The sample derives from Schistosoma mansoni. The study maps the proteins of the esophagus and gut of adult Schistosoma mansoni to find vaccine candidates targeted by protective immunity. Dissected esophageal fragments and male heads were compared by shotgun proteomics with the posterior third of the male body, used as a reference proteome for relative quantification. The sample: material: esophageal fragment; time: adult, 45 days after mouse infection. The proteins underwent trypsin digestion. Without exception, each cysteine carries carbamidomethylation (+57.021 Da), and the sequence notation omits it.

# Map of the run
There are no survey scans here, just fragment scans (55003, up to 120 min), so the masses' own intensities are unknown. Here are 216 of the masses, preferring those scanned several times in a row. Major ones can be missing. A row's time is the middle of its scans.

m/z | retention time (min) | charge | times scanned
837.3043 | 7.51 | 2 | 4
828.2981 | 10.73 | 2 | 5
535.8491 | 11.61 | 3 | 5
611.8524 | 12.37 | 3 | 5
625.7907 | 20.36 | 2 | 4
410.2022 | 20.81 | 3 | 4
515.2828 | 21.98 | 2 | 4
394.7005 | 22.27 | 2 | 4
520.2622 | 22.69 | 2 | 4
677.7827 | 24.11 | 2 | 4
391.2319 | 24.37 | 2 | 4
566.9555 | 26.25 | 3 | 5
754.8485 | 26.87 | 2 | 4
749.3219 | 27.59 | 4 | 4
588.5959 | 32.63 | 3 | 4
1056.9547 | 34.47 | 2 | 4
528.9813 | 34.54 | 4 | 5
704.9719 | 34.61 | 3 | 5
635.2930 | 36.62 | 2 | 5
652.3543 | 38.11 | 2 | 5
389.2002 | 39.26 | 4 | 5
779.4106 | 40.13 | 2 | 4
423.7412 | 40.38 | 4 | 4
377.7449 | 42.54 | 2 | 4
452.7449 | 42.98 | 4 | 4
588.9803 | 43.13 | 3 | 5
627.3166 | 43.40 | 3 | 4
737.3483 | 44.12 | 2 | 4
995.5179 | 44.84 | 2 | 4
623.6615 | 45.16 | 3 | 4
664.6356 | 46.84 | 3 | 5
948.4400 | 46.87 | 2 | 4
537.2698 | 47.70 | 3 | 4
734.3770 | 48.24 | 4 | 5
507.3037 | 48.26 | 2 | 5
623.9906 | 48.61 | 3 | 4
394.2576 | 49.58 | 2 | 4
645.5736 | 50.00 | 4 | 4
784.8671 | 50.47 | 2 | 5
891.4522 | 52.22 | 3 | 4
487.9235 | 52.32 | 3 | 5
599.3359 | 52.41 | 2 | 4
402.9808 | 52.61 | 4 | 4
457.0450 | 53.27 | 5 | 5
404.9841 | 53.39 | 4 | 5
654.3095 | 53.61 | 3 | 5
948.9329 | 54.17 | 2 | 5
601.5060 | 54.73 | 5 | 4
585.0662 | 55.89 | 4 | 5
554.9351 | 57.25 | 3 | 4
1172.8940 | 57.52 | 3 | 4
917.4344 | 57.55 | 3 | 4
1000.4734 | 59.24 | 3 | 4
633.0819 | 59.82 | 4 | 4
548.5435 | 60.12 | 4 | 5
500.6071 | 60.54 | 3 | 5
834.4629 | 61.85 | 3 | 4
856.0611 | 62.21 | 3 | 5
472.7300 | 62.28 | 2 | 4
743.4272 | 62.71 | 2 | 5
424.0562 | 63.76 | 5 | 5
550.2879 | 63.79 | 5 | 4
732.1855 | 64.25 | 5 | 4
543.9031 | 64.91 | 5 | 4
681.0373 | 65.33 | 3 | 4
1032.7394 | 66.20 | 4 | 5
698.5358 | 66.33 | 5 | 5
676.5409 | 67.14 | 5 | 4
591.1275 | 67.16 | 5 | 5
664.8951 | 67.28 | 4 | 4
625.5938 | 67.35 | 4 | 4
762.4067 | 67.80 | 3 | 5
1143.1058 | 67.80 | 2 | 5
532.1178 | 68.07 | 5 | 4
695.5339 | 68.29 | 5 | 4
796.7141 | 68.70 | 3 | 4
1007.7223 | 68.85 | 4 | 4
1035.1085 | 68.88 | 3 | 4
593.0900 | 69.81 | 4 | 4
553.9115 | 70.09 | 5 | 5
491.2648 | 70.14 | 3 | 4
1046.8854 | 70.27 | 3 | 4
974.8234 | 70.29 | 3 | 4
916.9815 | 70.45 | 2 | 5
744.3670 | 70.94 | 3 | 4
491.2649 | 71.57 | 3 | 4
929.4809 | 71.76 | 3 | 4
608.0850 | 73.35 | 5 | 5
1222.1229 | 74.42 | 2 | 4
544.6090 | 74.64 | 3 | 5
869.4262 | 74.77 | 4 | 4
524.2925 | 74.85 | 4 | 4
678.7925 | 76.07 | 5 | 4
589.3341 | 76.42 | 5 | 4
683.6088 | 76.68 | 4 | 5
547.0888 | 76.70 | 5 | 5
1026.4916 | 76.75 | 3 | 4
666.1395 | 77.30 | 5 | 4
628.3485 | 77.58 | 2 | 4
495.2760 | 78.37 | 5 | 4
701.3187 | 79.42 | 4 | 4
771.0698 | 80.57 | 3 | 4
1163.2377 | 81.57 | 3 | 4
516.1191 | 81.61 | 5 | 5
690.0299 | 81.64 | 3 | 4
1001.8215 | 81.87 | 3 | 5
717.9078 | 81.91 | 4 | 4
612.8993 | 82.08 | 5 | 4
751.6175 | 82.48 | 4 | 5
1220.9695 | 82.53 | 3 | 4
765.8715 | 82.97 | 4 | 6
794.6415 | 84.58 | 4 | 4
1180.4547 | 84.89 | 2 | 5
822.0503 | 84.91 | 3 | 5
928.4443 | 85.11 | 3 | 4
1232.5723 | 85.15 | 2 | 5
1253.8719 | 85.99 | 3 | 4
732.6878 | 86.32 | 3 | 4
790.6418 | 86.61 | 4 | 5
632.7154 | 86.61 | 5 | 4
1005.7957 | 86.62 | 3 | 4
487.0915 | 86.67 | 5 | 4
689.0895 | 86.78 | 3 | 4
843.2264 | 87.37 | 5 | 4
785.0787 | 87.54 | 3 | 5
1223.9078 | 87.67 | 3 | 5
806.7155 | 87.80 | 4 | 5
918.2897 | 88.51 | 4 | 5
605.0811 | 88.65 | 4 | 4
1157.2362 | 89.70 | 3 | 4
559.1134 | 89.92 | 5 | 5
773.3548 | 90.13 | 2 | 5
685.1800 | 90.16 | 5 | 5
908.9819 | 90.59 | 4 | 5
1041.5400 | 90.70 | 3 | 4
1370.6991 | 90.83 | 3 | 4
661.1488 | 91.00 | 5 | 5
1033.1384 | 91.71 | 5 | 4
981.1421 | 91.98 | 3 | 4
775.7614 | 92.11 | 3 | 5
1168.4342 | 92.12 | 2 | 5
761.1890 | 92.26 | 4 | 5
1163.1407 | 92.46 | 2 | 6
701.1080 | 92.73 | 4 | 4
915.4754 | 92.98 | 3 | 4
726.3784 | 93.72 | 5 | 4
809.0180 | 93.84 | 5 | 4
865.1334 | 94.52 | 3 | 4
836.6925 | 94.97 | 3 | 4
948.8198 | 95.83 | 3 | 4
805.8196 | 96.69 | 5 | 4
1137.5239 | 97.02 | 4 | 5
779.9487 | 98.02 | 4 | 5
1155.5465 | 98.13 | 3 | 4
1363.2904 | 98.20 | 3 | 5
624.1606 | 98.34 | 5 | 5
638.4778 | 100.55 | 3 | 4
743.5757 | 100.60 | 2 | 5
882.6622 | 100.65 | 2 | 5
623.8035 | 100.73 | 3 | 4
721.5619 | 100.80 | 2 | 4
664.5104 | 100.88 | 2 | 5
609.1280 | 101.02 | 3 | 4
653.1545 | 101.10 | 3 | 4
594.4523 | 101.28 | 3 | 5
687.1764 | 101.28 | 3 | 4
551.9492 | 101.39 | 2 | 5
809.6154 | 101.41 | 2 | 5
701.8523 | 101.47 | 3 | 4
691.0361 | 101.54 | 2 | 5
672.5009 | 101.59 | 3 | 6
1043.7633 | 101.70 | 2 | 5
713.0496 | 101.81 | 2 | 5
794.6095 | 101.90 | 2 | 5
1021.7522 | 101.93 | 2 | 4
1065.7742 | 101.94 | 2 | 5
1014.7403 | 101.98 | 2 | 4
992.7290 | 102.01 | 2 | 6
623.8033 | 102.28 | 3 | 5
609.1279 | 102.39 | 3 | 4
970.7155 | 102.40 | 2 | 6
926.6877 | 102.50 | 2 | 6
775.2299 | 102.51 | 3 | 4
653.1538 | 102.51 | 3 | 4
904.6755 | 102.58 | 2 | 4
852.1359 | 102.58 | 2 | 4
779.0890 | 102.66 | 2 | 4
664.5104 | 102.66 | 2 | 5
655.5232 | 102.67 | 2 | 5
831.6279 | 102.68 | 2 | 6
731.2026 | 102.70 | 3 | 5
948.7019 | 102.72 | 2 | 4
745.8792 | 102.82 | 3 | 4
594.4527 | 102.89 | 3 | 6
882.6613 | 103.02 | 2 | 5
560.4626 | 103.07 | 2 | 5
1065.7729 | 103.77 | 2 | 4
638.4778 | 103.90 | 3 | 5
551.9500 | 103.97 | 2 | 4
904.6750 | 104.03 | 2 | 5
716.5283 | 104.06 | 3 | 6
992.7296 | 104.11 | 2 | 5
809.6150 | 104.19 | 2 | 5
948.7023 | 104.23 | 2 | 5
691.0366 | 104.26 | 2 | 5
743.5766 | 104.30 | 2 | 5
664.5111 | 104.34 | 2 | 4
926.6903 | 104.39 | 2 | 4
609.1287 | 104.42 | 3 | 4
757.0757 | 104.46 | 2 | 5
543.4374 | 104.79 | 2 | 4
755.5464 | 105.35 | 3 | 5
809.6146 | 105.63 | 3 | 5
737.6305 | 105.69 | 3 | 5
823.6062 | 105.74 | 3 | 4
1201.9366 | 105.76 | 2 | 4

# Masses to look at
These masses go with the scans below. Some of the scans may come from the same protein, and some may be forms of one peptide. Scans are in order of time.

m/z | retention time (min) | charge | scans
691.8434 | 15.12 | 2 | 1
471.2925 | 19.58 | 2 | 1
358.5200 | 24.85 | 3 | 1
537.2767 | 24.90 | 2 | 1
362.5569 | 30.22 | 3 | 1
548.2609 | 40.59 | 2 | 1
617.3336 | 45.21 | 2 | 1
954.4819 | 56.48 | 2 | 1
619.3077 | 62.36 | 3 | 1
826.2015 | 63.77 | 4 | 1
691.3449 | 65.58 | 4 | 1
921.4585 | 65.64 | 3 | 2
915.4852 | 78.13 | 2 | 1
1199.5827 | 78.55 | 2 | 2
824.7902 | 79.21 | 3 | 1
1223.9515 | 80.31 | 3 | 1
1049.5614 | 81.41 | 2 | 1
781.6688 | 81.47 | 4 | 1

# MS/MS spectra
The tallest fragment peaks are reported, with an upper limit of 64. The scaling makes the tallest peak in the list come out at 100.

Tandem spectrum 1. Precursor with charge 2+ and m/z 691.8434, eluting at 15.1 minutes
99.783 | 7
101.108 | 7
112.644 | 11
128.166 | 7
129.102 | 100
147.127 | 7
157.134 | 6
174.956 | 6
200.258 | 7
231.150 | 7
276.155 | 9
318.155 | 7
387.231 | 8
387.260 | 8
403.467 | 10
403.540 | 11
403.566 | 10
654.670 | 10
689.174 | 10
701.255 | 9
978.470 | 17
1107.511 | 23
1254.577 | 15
Labelled peaks: 101.108 is a1 | 129.102 is y1-H2O | 276.155 is y2 | 978.470 is y8 | 1107.511 is b9 | 1254.577 is y10
Peptide candidates:
  KFETDEKQTEK (fairly high)
Protein: Nesprin-1 (A0A5K4FED1)

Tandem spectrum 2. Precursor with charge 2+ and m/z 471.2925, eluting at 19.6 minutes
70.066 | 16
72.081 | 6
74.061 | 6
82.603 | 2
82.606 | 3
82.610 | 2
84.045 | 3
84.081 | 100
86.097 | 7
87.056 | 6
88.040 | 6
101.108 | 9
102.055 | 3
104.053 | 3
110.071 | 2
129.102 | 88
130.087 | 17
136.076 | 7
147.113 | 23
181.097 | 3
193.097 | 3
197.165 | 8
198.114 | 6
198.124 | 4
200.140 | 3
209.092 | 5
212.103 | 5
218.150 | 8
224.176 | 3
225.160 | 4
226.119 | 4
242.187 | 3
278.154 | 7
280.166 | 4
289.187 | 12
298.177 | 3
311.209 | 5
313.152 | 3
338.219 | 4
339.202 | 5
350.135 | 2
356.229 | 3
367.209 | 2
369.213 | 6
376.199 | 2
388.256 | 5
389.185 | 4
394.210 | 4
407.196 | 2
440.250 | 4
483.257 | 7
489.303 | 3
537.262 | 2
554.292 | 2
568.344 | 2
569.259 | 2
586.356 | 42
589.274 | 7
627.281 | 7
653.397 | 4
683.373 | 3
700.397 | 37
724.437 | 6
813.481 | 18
Labelled peaks: 70.066 is Imm-P | 72.081 is Imm-V | 74.061 is Imm-T | 84.081 is Imm-K-NH3 | 86.097 is Imm-L/I | 87.056 is Imm-N | 101.108 is a1 | 129.102 is y1-H2O | 130.087 is y1-NH3 | 147.113 is y1 | 200.140 is y2-H2O | 212.103 is int(NP) | 218.150 is y2 | 224.176 is b2-H2O | 225.160 is b2-NH3 | 242.187 is b2 | 280.166 is int(PTV-H2O) | 289.187 is y3 | 298.177 is int(PTV) | 313.152 is int(NPT) | 338.219 is b3-H2O | 339.202 is b3-NH3 | 356.229 is b3 | 369.213 is int(PTVA) | 388.256 is y4 | 440.250 is int(PTVAA) | 489.303 is y5 | 568.344 is y6-H2O | 586.356 is y6 | 653.397 is b6 | 683.373 is y7-NH3 | 700.397 is y7 | 724.437 is b7 | 813.481 is y8
Peptide candidates:
  KLNPTVAAK (high)
Protein: Staphylococcal nuclease domain-containing protein (A0A5K4F452)

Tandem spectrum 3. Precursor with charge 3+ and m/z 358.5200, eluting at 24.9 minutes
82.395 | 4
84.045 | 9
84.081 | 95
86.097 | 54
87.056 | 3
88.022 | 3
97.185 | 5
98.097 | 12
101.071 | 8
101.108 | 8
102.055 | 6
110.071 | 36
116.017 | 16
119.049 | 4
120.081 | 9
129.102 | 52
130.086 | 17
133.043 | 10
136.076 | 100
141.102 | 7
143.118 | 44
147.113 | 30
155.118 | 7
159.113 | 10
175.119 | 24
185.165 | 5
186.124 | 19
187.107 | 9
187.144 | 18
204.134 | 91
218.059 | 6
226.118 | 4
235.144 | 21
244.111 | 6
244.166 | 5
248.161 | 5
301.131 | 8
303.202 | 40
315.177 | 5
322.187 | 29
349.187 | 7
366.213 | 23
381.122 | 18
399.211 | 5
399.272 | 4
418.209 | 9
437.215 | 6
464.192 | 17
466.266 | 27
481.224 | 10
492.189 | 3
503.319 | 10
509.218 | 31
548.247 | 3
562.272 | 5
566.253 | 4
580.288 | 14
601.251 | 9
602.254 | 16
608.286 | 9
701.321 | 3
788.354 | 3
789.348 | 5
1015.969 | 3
Labelled peaks: 84.081 is Imm-K-NH3 | 101.108 is a1 | 129.102 is y1-H2O | 130.086 is y1-NH3 | 133.043 is Imm-C(cam) | 136.076 is Imm-Y | 147.113 is y1 | 186.124 is y2-H2O | 187.107 is y2-NH3 | 204.134 is y2 | 303.202 is y3 | 349.187 is b3 | 381.122 is int(YGC) | 466.266 is y4 | 481.224 is a4 | 492.189 is b4-NH3 | 509.218 is b4 | 580.288 is a5 | 608.286 is b5
Peptide candidates:
  KYGCVYVGK (high)
Protein: Staphylococcal nuclease domain-containing protein (A0A5K4F452)

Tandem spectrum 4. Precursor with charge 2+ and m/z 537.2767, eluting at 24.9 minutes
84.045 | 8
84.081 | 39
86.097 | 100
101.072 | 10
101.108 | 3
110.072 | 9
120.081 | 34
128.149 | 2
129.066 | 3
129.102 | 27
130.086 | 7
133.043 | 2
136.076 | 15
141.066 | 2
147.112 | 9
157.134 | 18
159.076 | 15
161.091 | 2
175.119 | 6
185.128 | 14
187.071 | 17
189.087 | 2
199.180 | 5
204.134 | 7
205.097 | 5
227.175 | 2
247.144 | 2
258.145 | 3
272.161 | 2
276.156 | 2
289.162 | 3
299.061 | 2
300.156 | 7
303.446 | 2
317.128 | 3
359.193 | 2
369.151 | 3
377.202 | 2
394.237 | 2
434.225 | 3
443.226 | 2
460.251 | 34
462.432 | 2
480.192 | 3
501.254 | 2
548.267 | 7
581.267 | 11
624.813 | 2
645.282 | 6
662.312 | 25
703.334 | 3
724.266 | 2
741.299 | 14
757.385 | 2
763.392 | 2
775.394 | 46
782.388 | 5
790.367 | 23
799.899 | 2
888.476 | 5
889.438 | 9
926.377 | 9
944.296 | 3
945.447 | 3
Labelled peaks: 84.081 is Imm-K-NH3 | 101.108 is a1 | 129.102 is y1-H2O | 130.086 is y1-NH3 | 133.043 is Imm-C(cam) | 136.076 is Imm-Y | 147.112 is y1 | 204.134 is y2 | 782.388 is y7 | 945.447 is y8
Peptide candidates:
  KYGCVYVGK (fairly high)
Protein: Staphylococcal nuclease domain-containing protein (A0A5K4F452)

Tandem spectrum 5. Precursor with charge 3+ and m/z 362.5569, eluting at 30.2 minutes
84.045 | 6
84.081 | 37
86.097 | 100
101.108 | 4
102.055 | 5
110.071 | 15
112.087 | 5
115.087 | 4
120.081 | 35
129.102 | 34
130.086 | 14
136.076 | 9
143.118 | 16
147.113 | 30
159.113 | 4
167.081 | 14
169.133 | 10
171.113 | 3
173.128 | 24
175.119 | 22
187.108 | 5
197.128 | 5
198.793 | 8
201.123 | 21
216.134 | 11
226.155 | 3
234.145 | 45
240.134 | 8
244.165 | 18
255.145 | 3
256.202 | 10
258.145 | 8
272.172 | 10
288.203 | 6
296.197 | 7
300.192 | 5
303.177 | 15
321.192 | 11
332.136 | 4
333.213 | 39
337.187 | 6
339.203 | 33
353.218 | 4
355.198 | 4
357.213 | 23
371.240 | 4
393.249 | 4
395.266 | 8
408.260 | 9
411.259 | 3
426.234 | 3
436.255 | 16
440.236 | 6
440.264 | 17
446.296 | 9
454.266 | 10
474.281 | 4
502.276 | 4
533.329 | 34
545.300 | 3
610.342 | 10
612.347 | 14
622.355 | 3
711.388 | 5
Labelled peaks: 84.045 is Imm-E-H2O | 84.081 is Imm-K-NH3 | 86.097 is Imm-L/I | 101.108 is Imm-K | 102.055 is a1 | 129.102 is y1-H2O | 130.086 is y1-NH3 | 147.113 is y1 | 159.113 is int(VS-CO) | 169.133 is int(VP-CO) | 173.128 is int(SI-CO) | 187.108 is int(VS) | 197.128 is int(VP) | 201.123 is int(SI) | 216.134 is y2-H2O | 234.145 is y2 | 240.134 is b2-H2O | 258.145 is b2 | 296.197 is int(VPV) | 300.192 is int(VSI) | 333.213 is y3 | 339.203 is b3-H2O | 357.213 is b3 | 436.255 is b4-H2O | 446.296 is y4 | 454.266 is b4 | 533.329 is y5 | 622.355 is b6-H2O
Peptide candidates:
  EKVPVSIVSK (high)
Protein: Nesprin-1 (A0A5K4FED1)

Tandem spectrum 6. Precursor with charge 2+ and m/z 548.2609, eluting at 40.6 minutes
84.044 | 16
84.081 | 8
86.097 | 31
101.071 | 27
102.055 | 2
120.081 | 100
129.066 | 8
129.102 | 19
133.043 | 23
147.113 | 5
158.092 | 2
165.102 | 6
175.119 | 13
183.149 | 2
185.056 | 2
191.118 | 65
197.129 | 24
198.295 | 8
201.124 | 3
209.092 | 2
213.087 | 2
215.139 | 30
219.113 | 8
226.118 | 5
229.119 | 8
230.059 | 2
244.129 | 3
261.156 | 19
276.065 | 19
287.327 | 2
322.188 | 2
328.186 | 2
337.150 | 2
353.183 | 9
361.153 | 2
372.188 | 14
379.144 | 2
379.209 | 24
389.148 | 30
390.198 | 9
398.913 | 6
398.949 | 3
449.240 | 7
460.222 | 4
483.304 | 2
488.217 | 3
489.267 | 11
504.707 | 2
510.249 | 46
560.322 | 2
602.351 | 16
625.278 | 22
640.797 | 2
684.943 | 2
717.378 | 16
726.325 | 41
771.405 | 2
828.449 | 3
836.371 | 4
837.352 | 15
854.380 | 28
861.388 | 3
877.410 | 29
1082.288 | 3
Labelled peaks: 84.044 is Imm-E-H2O | 84.081 is Imm-K-NH3 | 86.097 is Imm-L/I | 102.055 is Imm-E | 120.081 is Imm-F | 129.102 is y1-H2O | 133.043 is Imm-C(cam) | 147.113 is y1 | 191.118 is a2 | 219.113 is b2 | 244.129 is y2-NH3 | 261.156 is y2 | 328.186 is int(DLV) | 372.188 is y3-H2O | 379.144 is b3 | 389.148 is int(CDL) | 390.198 is y3 | 488.217 is int(CDLV) | 489.267 is y4 | 602.351 is y5 | 717.378 is y6 | 877.410 is y7
Peptide candidates:
  AFCDLVENK (high)
Protein: Staphylococcal nuclease domain-containing protein (A0A5K4F452)

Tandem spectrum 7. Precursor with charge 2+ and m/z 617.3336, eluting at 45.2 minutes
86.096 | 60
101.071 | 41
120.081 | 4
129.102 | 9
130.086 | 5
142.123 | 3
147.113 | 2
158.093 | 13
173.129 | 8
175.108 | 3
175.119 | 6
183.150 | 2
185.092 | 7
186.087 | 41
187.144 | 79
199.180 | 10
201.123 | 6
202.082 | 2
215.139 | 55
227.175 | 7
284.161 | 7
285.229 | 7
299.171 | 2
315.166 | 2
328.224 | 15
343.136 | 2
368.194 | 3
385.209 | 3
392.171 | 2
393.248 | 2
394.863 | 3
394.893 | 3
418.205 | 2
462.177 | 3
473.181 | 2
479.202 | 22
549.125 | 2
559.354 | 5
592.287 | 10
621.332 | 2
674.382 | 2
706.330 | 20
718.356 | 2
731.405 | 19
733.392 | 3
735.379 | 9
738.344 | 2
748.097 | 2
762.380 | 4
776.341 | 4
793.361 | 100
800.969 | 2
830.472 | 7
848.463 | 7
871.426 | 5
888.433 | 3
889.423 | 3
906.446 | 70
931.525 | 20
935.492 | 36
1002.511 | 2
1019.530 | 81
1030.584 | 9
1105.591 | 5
Labelled peaks: 86.096 is Imm-L/I | 158.093 is y1-NH3 | 173.129 is int(LS-CO) | 175.119 is y1 | 187.144 is a2 | 199.180 is int(II-CO) | 201.123 is int(LS) | 202.082 is int(SN) | 215.139 is b2 | 227.175 is int(II) | 315.166 is int(LSN) | 328.224 is b3 | 392.171 is y3 | 462.177 is y4-NH3 | 479.202 is y4 | 592.287 is y5 | 706.330 is y6 | 776.341 is y7-NH3 | 793.361 is y7 | 888.433 is y8-H2O | 889.423 is y8-NH3 | 906.446 is y8 | 1019.530 is y9
Peptide candidates:
  TIILSNISCGR (high)
Protein: Staphylococcal nuclease domain-containing protein (A0A5K4F452)
Further peaks fit a co-eluting peptide: TTVTVGDVTAIR [z=2] - 559.354 is y5 | 674.382 is y6 | 731.405 is y7 | 830.472 is y8 | 931.525 is y9 | 1030.584 is y10

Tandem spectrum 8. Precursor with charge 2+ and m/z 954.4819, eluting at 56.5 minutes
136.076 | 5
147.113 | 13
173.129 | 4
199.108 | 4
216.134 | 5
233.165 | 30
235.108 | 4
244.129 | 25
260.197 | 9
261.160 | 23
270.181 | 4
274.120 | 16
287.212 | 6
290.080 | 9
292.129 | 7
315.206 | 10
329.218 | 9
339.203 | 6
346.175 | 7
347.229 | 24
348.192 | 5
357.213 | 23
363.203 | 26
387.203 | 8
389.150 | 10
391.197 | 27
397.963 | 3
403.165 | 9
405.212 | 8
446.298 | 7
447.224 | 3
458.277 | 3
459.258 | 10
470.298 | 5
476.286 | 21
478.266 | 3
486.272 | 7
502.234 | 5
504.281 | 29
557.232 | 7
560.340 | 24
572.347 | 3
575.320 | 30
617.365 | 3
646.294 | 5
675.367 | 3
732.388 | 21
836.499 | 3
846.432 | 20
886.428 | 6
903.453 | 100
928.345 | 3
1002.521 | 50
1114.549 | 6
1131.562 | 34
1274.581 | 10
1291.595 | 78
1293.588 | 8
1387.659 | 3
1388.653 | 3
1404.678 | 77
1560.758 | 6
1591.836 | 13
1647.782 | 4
Labelled peaks: 147.113 is y1 | 233.165 is a2 | 235.108 is int(FS) | 244.129 is int(SGV) | 260.197 is y2 | 261.160 is b2 | 270.181 is int(GVI) | 274.120 is int(IC) | 290.080 is int(CE) | 292.129 is int(FSG) | 329.218 is y3-H2O | 347.229 is y3 | 348.192 is b3 | 357.213 is int(SGVI) | 387.203 is b4-H2O | 389.150 is int(CEV) | 391.197 is int(FSGV) | 403.165 is int(ICE) | 405.212 is b4 | 446.298 is y4 | 476.286 is a5 | 486.272 is b5-H2O | 502.234 is int(VICE) | 504.281 is b5 | 560.340 is y5 | 617.365 is b6 | 675.367 is y6 | 732.388 is y7 | 846.432 is y8 | 886.428 is y9-NH3 | 903.453 is y9 | 1002.521 is y10 | 1131.562 is y11 | 1291.595 is y12 | 1387.659 is y13-NH3 | 1388.653 is y13-NH3 isotope | 1404.678 is y13 | 1560.758 is y15
Peptide candidates:
  IFSGVICEVGNGDNVSIK (high)
Protein: Staphylococcal nuclease domain-containing protein (A0A5K4F452)

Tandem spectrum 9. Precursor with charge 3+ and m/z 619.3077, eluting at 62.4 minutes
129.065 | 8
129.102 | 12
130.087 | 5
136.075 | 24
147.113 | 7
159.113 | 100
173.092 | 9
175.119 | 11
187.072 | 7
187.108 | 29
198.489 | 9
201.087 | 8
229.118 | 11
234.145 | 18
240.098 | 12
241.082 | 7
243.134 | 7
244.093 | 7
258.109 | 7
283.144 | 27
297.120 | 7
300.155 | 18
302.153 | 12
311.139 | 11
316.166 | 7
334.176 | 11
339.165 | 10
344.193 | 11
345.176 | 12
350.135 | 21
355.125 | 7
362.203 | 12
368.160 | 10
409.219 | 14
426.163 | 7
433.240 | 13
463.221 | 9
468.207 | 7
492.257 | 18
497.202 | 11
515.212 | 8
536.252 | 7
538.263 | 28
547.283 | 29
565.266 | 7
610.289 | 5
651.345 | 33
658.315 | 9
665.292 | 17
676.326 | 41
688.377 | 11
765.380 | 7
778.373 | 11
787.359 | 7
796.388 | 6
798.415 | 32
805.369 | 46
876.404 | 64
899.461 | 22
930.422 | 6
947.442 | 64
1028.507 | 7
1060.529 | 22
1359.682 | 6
Labelled peaks: 129.102 is y1-H2O | 130.087 is y1-NH3 | 136.075 is Imm-Y | 147.113 is y1 | 159.113 is a2 | 173.092 is y3-NH3²⁺ | 187.072 is int(GE) | 187.108 is b2 | 201.087 is int(AE) | 234.145 is y2 | 243.134 is int(EL) | 244.093 is int(EN) | 283.144 is int(FY-CO) | 300.155 is int(GEL) | 311.139 is int(FY) | 316.166 is b3-H2O | 334.176 is b3 | 344.193 is y3-H2O | 345.176 is y3-NH3 | 350.135 is int(YGE) | 362.203 is y3 | 368.160 is int(FYG) | 433.240 is y4 | 463.221 is int(YGEL) | 497.202 is int(FYGE) | 536.252 is b5-H2O | 547.283 is y5 | 658.315 is y6-H2O | 665.292 is b6-H2O | 676.326 is y6 | 778.373 is b7-H2O | 787.359 is y7-H2O | 796.388 is b7 | 805.369 is y7 | 876.404 is y8 | 930.422 is y9-NH3 | 947.442 is y9 | 1060.529 is y10 | 1359.682 is y13
Peptide candidates:
  SVFYGELLAAEENAQSK (high)
Protein: Staphylococcal nuclease domain-containing protein (A0A5K4F452)

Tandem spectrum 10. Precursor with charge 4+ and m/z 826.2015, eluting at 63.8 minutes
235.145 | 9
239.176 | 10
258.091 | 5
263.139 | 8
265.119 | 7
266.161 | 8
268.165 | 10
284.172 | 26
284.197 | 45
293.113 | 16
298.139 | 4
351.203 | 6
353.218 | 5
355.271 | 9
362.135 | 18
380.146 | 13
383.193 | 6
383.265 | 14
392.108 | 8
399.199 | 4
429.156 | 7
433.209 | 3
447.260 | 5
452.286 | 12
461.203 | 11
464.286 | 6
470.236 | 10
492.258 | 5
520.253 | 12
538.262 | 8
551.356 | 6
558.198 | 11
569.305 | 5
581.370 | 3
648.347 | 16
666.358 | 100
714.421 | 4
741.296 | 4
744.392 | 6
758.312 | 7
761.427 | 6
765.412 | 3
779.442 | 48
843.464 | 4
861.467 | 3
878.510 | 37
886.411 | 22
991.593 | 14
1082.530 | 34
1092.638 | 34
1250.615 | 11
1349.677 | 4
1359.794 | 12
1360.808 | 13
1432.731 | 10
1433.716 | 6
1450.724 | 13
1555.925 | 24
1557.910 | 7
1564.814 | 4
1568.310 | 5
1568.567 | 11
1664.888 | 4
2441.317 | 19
Labelled peaks: 235.145 is int(VY-CO) | 258.091 is int(PC) | 263.139 is int(VY) | 265.119 is int(YE-CO) | 266.161 is y2-H2O | 268.165 is int(VPA) | 284.172 is y2 | 284.197 is b3 | 293.113 is int(YE) | 355.271 is a4 | 362.135 is int(YES-H2O) | 380.146 is int(YES) | 383.193 is int(PVAD) | 383.265 is b4 | 399.199 is y3 | 429.156 is int(PCGN) | 464.286 is int(PVPAV) | 470.236 is y4 | 520.253 is int(PVADH) | 558.198 is int(PCGNE) | 569.305 is y5 | 581.370 is int(PAVTLV) | 648.347 is y6-H2O | 666.358 is y6 | 744.392 is b7-H2O | 761.427 is y7-H2O | 779.442 is y7 | 843.464 is b8-H2O | 861.467 is b8 | 878.510 is y8 | 991.593 is y9 | 1092.638 is y10 | 1359.794 is y13 | 1360.808 is y13 isotope | 1555.925 is y15 | 2441.317 is y23
Peptide candidates:
  LAVVYESVPCGNESLKPVPAVTLVLPVADHK (fairly high)
Protein: Staphylococcal nuclease domain-containing protein (A0A5K4F452)

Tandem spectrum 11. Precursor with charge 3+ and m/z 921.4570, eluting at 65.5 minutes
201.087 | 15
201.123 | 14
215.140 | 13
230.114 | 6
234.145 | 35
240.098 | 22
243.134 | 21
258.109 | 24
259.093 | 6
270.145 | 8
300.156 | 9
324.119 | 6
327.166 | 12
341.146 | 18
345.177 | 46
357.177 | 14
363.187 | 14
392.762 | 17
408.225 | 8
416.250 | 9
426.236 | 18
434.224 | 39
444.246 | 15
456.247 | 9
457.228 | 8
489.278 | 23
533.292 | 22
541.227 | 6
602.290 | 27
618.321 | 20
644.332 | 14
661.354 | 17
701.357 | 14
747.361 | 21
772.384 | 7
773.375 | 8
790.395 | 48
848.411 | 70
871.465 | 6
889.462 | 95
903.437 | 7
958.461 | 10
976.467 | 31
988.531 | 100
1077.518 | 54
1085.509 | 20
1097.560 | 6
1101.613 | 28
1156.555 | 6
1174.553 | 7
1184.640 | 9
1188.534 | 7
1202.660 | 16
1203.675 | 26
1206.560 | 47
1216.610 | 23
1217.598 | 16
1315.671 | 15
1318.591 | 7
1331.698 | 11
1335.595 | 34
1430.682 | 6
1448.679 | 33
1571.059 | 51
Labelled peaks: 201.087 is int(AE) | 201.123 is int(TV) | 215.140 is int(TL) | 230.114 is int(EQ-CO) | 234.145 is y2 | 240.098 is int(EQ-H2O) | 258.109 is int(EQ) | 259.093 is int(EE) | 270.145 is b3-H2O | 300.156 is int(VAE) | 327.166 is b4-H2O | 345.177 is b4 | 357.177 is int(VEQ) | 363.187 is y3 | 416.250 is a5 | 426.236 is b5-H2O | 434.224 is y4 | 444.246 is b5 | 456.247 is int(VVEQ) | 533.292 is y5 | 644.332 is b7 | 661.354 is y6 | 772.384 is y7-H2O | 773.375 is b8 | 790.395 is y7 | 889.462 is y8 | 988.531 is y9 | 1085.509 is b12-H2O | 1101.613 is y10 | 1156.555 is b13-H2O | 1174.553 is b13 | 1184.640 is y11-H2O | 1202.660 is y11 | 1331.698 is y12
Peptide candidates:
  STVGVAEESGSVAEQETLVVEQVAESK (high)
Protein: Nesprin-1 (A0A5K4FED1)

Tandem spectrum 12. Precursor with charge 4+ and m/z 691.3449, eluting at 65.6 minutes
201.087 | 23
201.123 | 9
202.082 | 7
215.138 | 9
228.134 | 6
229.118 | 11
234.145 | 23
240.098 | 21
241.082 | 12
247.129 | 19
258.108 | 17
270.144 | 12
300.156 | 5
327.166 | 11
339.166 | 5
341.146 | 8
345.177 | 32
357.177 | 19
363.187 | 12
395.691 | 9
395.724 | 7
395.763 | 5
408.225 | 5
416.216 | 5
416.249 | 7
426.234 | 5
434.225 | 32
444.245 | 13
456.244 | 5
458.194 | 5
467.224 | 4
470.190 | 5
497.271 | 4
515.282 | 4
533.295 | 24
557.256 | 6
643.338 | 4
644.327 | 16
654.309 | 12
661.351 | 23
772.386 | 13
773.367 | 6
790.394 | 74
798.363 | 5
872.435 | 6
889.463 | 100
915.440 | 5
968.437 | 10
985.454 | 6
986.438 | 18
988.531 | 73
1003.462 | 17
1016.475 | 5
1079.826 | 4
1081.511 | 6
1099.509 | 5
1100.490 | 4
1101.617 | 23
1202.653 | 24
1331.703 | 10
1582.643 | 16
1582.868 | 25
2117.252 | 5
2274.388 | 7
The same neutral mass as scan 11, at another charge and at about the same time. Recurring here: that scan's y5, y6, y7, y8, y9, y10, y11 and y12.
Labelled peaks: 201.087 is int(AE) | 201.123 is int(TV) | 215.138 is int(TL) | 228.134 is int(QV) | 229.118 is int(VE) | 234.145 is y2 | 240.098 is int(EQ-H2O) | 258.108 is int(EQ) | 270.144 is b3-H2O | 300.156 is int(VAE) | 327.166 is b4-H2O | 339.166 is int(VEQ-H2O) | 345.177 is b4 | 357.177 is int(VEQ) | 363.187 is y3 | 416.216 is y4-H2O | 416.249 is a5 | 426.234 is b5-H2O | 434.225 is y4 | 444.245 is b5 | 456.244 is int(VVEQ) | 497.271 is b6-H2O | 515.282 is b6 | 533.295 is y5 | 643.338 is y6-H2O | 644.327 is b7 | 661.351 is y6 | 772.386 is y7-H2O | 773.367 is b8 | 790.394 is y7 | 872.435 is y8-NH3 | 889.463 is y8 | 986.438 is b11-H2O | 988.531 is y9 | 1101.617 is y10 | 1202.653 is y11 | 1331.703 is y12
Peptide candidates:
  STVGVAEESGSVAEQETLVVEQVAESK (high)
Protein: Nesprin-1 (A0A5K4FED1)

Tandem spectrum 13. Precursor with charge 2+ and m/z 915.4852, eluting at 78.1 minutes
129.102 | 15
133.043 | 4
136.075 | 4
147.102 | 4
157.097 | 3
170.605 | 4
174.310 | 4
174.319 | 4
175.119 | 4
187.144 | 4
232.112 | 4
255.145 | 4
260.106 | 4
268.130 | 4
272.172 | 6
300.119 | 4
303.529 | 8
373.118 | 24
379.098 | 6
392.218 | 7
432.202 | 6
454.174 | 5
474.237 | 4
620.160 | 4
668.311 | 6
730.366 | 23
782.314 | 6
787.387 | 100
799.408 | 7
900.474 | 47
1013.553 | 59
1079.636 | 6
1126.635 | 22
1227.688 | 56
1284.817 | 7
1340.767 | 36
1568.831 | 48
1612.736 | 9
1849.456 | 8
Labelled peaks: 133.043 is Imm-C(cam) | 175.119 is y1 | 232.112 is int(CV-CO) | 255.145 is y2-NH3 | 260.106 is int(CV) | 272.172 is y2 | 373.118 is b3-H2O | 432.202 is y3 | 474.237 is int(TCVI) | 730.366 is y6 | 787.387 is y7 | 799.408 is b7-H2O | 900.474 is y8 | 1013.553 is y9 | 1126.635 is y10 | 1227.688 is y11 | 1340.767 is y12
Peptide candidates:
  ETCVITLLLGGIQCPR (high)
Protein: Staphylococcal nuclease domain-containing protein (A0A5K4F452)

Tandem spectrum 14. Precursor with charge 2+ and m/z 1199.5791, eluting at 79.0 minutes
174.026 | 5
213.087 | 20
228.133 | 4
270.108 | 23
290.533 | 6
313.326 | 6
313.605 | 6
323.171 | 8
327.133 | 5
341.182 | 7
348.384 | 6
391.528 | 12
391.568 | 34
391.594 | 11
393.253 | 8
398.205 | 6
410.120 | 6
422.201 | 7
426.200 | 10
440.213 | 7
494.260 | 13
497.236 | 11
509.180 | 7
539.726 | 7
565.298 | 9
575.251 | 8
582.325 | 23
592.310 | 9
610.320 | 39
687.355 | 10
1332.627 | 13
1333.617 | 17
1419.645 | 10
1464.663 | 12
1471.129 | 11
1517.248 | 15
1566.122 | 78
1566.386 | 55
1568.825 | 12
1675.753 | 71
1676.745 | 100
Labelled peaks: 228.133 is int(GVA) | 270.108 is int(GPD) | 327.133 is int(GPDG) | 393.253 is y3 | 422.201 is b5-H2O | 440.213 is b5 | 582.325 is a7 | 592.310 is b7-H2O | 610.320 is b7 | 687.355 is y5 | 1332.627 is y11 | 1675.753 is y14 | 1676.745 is y14 isotope
Peptide candidates:
  IGPDGVALPDMPFSNEAYMFVK (fairly high)
Protein: Staphylococcal nuclease domain-containing protein (A0A5K4F452)

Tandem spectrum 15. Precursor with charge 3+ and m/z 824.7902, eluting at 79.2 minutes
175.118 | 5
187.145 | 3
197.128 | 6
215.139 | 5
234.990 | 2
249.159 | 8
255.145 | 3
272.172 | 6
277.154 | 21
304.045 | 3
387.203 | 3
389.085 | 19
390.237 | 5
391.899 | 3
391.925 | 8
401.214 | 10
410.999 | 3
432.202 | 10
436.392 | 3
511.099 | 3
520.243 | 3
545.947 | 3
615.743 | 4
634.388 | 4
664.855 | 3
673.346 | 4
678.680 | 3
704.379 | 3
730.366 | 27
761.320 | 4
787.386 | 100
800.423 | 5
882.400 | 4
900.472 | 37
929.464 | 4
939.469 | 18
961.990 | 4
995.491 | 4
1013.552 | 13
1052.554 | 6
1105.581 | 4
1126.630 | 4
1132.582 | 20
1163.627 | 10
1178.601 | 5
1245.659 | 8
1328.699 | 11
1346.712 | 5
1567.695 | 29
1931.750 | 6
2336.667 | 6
Compared with scan 13, this peptide measures about 642.39 Da heavier. Recurring here: scan 13's y1, y2, y3, y6, y7, y8, y9 and y10.
Labelled peaks: 175.118 is y1 | 187.145 is int(IT-CO) | 197.128 is int(IT-H2O) | 215.139 is int(IT) | 249.159 is a2 | 255.145 is y2-NH3 | 272.172 is y2 | 277.154 is b2 | 390.237 is b3 | 432.202 is y3 | 664.855 is b11-H2O²⁺ | 673.346 is y5 | 730.366 is y6 | 787.386 is y7 | 900.472 is y8 | 1013.552 is y9 | 1126.630 is y10 | 1132.582 is b9 | 1245.659 is b10 | 1328.699 is b11-H2O | 1346.712 is b11
Peptide candidates:
  IYIPRETCVITLLLGGIQCPR (high)
Protein: Staphylococcal nuclease domain-containing protein (A0A5K4F452)

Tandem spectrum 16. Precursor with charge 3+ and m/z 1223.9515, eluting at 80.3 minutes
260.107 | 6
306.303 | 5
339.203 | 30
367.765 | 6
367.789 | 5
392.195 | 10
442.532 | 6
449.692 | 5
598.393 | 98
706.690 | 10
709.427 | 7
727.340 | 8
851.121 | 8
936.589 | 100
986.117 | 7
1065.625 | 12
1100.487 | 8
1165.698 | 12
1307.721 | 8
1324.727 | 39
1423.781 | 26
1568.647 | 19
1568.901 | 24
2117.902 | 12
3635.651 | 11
Labelled peaks: 260.107 is int(VC) | 339.203 is int(PIQ) | 598.393 is y5 | 709.427 is y6-NH3 | 936.589 is y8 | 1065.625 is y9 | 1100.487 is b11-H2O | 1307.721 is y11-NH3 | 1324.727 is y11 | 1423.781 is y12
Peptide candidates:
  TSGSSVCPNDIDISESLLSNGLVCVEPIQPQLLK (low)
Protein: Staphylococcal nuclease domain-containing protein (A0A5K4F452), if the peptide is right

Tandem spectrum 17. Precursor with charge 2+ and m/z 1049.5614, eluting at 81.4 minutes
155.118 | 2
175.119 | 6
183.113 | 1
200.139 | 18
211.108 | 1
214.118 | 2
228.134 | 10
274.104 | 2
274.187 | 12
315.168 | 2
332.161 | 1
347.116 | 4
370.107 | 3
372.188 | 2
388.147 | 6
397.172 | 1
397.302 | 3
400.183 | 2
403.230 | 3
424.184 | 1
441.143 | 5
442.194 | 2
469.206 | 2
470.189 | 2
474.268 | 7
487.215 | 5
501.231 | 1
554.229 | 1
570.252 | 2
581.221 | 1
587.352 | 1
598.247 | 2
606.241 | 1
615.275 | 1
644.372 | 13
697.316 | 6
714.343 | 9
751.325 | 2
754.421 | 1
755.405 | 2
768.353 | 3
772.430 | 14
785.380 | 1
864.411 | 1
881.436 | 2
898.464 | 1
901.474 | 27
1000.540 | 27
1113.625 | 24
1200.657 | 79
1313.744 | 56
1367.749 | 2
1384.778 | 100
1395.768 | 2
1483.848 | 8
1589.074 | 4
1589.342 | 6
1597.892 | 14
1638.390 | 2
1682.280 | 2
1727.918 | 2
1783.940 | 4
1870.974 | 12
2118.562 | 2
Labelled peaks: 175.119 is y1 | 200.139 is a2 | 211.108 is b2-NH3 | 214.118 is int(NV) | 228.134 is b2 | 274.104 is int(SGE) | 274.187 is y2 | 315.168 is b3 | 372.188 is b4 | 388.147 is int(SGEN) | 400.183 is int(GENV) | 403.230 is y3 | 474.268 is y4 | 501.231 is b5 | 587.352 is y5 | 598.247 is b6-NH3 | 615.275 is b6 | 644.372 is y6 | 697.316 is b7-NH3 | 714.343 is b7 | 754.421 is y7-H2O | 755.405 is y7-NH3 | 768.353 is b8-NH3 | 772.430 is y7 | 785.380 is b8 | 881.436 is b9-NH3 | 898.464 is b9 | 901.474 is y8 | 1000.540 is y9 | 1113.625 is y10 | 1200.657 is y11 | 1313.744 is y12 | 1367.749 is y13-NH3 | 1384.778 is y13 | 1483.848 is y14 | 1597.892 is y15 | 1783.940 is y17 | 1870.974 is y18
Peptide candidates:
  NISGENVALSLVEQGLAEVR (high)
Protein: Staphylococcal nuclease domain-containing protein (A0A5K4F452)

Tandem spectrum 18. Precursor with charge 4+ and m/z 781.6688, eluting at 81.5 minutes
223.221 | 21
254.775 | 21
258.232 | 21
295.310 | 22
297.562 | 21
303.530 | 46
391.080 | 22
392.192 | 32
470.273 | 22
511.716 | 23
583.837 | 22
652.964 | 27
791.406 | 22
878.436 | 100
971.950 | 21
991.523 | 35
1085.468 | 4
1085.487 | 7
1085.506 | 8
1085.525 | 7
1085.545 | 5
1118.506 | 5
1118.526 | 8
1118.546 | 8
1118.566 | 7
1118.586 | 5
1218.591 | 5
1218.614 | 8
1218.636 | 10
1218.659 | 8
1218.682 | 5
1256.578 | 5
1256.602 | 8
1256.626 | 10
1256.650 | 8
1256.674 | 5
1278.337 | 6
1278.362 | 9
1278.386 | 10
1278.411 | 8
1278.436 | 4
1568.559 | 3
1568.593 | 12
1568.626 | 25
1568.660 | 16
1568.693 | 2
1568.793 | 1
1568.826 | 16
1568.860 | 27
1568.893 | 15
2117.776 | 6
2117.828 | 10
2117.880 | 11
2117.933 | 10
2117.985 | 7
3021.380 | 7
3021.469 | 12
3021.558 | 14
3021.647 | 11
Labelled peaks: 791.406 is y7 | 878.436 is y8 | 991.523 is y9 | 1085.525 is b10 | 1218.659 is y11
Peptide candidates:
  EEARPVSTNTYFLGIVKQVLSGDTIMVR (low)
Protein: Staphylococcal nuclease domain-containing protein (A0A5K4F452), if the peptide is right

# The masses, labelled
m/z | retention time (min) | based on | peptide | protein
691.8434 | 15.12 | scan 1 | KFETDEKQTEK | Nesprin-1 (A0A5K4FED1)
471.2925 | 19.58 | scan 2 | KLNPTVAAK | Staphylococcal nuclease domain-containing protein (A0A5K4F452)
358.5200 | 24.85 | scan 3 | KYGCVYVGK | Staphylococcal nuclease domain-containing protein (A0A5K4F452)
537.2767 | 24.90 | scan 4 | KYGCVYVGK | Staphylococcal nuclease domain-containing protein (A0A5K4F452)
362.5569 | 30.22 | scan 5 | EKVPVSIVSK | Nesprin-1 (A0A5K4FED1)
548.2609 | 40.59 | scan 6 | AFCDLVENK | Staphylococcal nuclease domain-containing protein (A0A5K4F452)
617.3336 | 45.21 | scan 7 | TIILSNISCGR | Staphylococcal nuclease domain-containing protein (A0A5K4F452)
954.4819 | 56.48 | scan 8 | IFSGVICEVGNGDNVSIK | Staphylococcal nuclease domain-containing protein (A0A5K4F452)
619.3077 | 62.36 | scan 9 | SVFYGELLAAEENAQSK | Staphylococcal nuclease domain-containing protein (A0A5K4F452)
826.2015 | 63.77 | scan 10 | LAVVYESVPCGNESLKPVPAVTLVLPVADHK | Staphylococcal nuclease domain-containing protein (A0A5K4F452)
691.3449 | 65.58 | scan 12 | STVGVAEESGSVAEQETLVVEQVAESK | Nesprin-1 (A0A5K4FED1)
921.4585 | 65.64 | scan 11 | STVGVAEESGSVAEQETLVVEQVAESK | Nesprin-1 (A0A5K4FED1)
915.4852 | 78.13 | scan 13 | ETCVITLLLGGIQCPR | Staphylococcal nuclease domain-containing protein (A0A5K4F452)
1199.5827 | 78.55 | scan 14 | IGPDGVALPDMPFSNEAYMFVK | Staphylococcal nuclease domain-containing protein (A0A5K4F452)
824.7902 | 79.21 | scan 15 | IYIPRETCVITLLLGGIQCPR | Staphylococcal nuclease domain-containing protein (A0A5K4F452)
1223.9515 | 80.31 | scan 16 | TSGSSVCPNDIDISESLLSNGLVCVEPIQPQLLK (uncertain) | Staphylococcal nuclease domain-containing protein (A0A5K4F452), if the peptide is right
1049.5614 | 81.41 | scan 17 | NISGENVALSLVEQGLAEVR | Staphylococcal nuclease domain-containing protein (A0A5K4F452)
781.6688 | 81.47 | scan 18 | EEARPVSTNTYFLGIVKQVLSGDTIMVR (uncertain) | Staphylococcal nuclease domain-containing protein (A0A5K4F452), if the peptide is right

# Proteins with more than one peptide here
- Scans 1, 5, 11 and 12: 3 peptides of Nesprin-1 (A0A5K4FED1). These scans cover residues 5557-5567, 5583-5592 and 5602-5628 of its 5676 residues.
- Scans 2, 3, 4, 6, 7, 8, 9, 10, 13, 14, 15 and 17: 11 peptides of Staphylococcal nuclease domain-containing protein (A0A5K4F452). These scans cover residues 48-58, 106-143, 358-375, 486-502, 555-575, 579-600, 912-920 and 924-954 of its 1025 residues. Scans 16 and 18 may belong here too.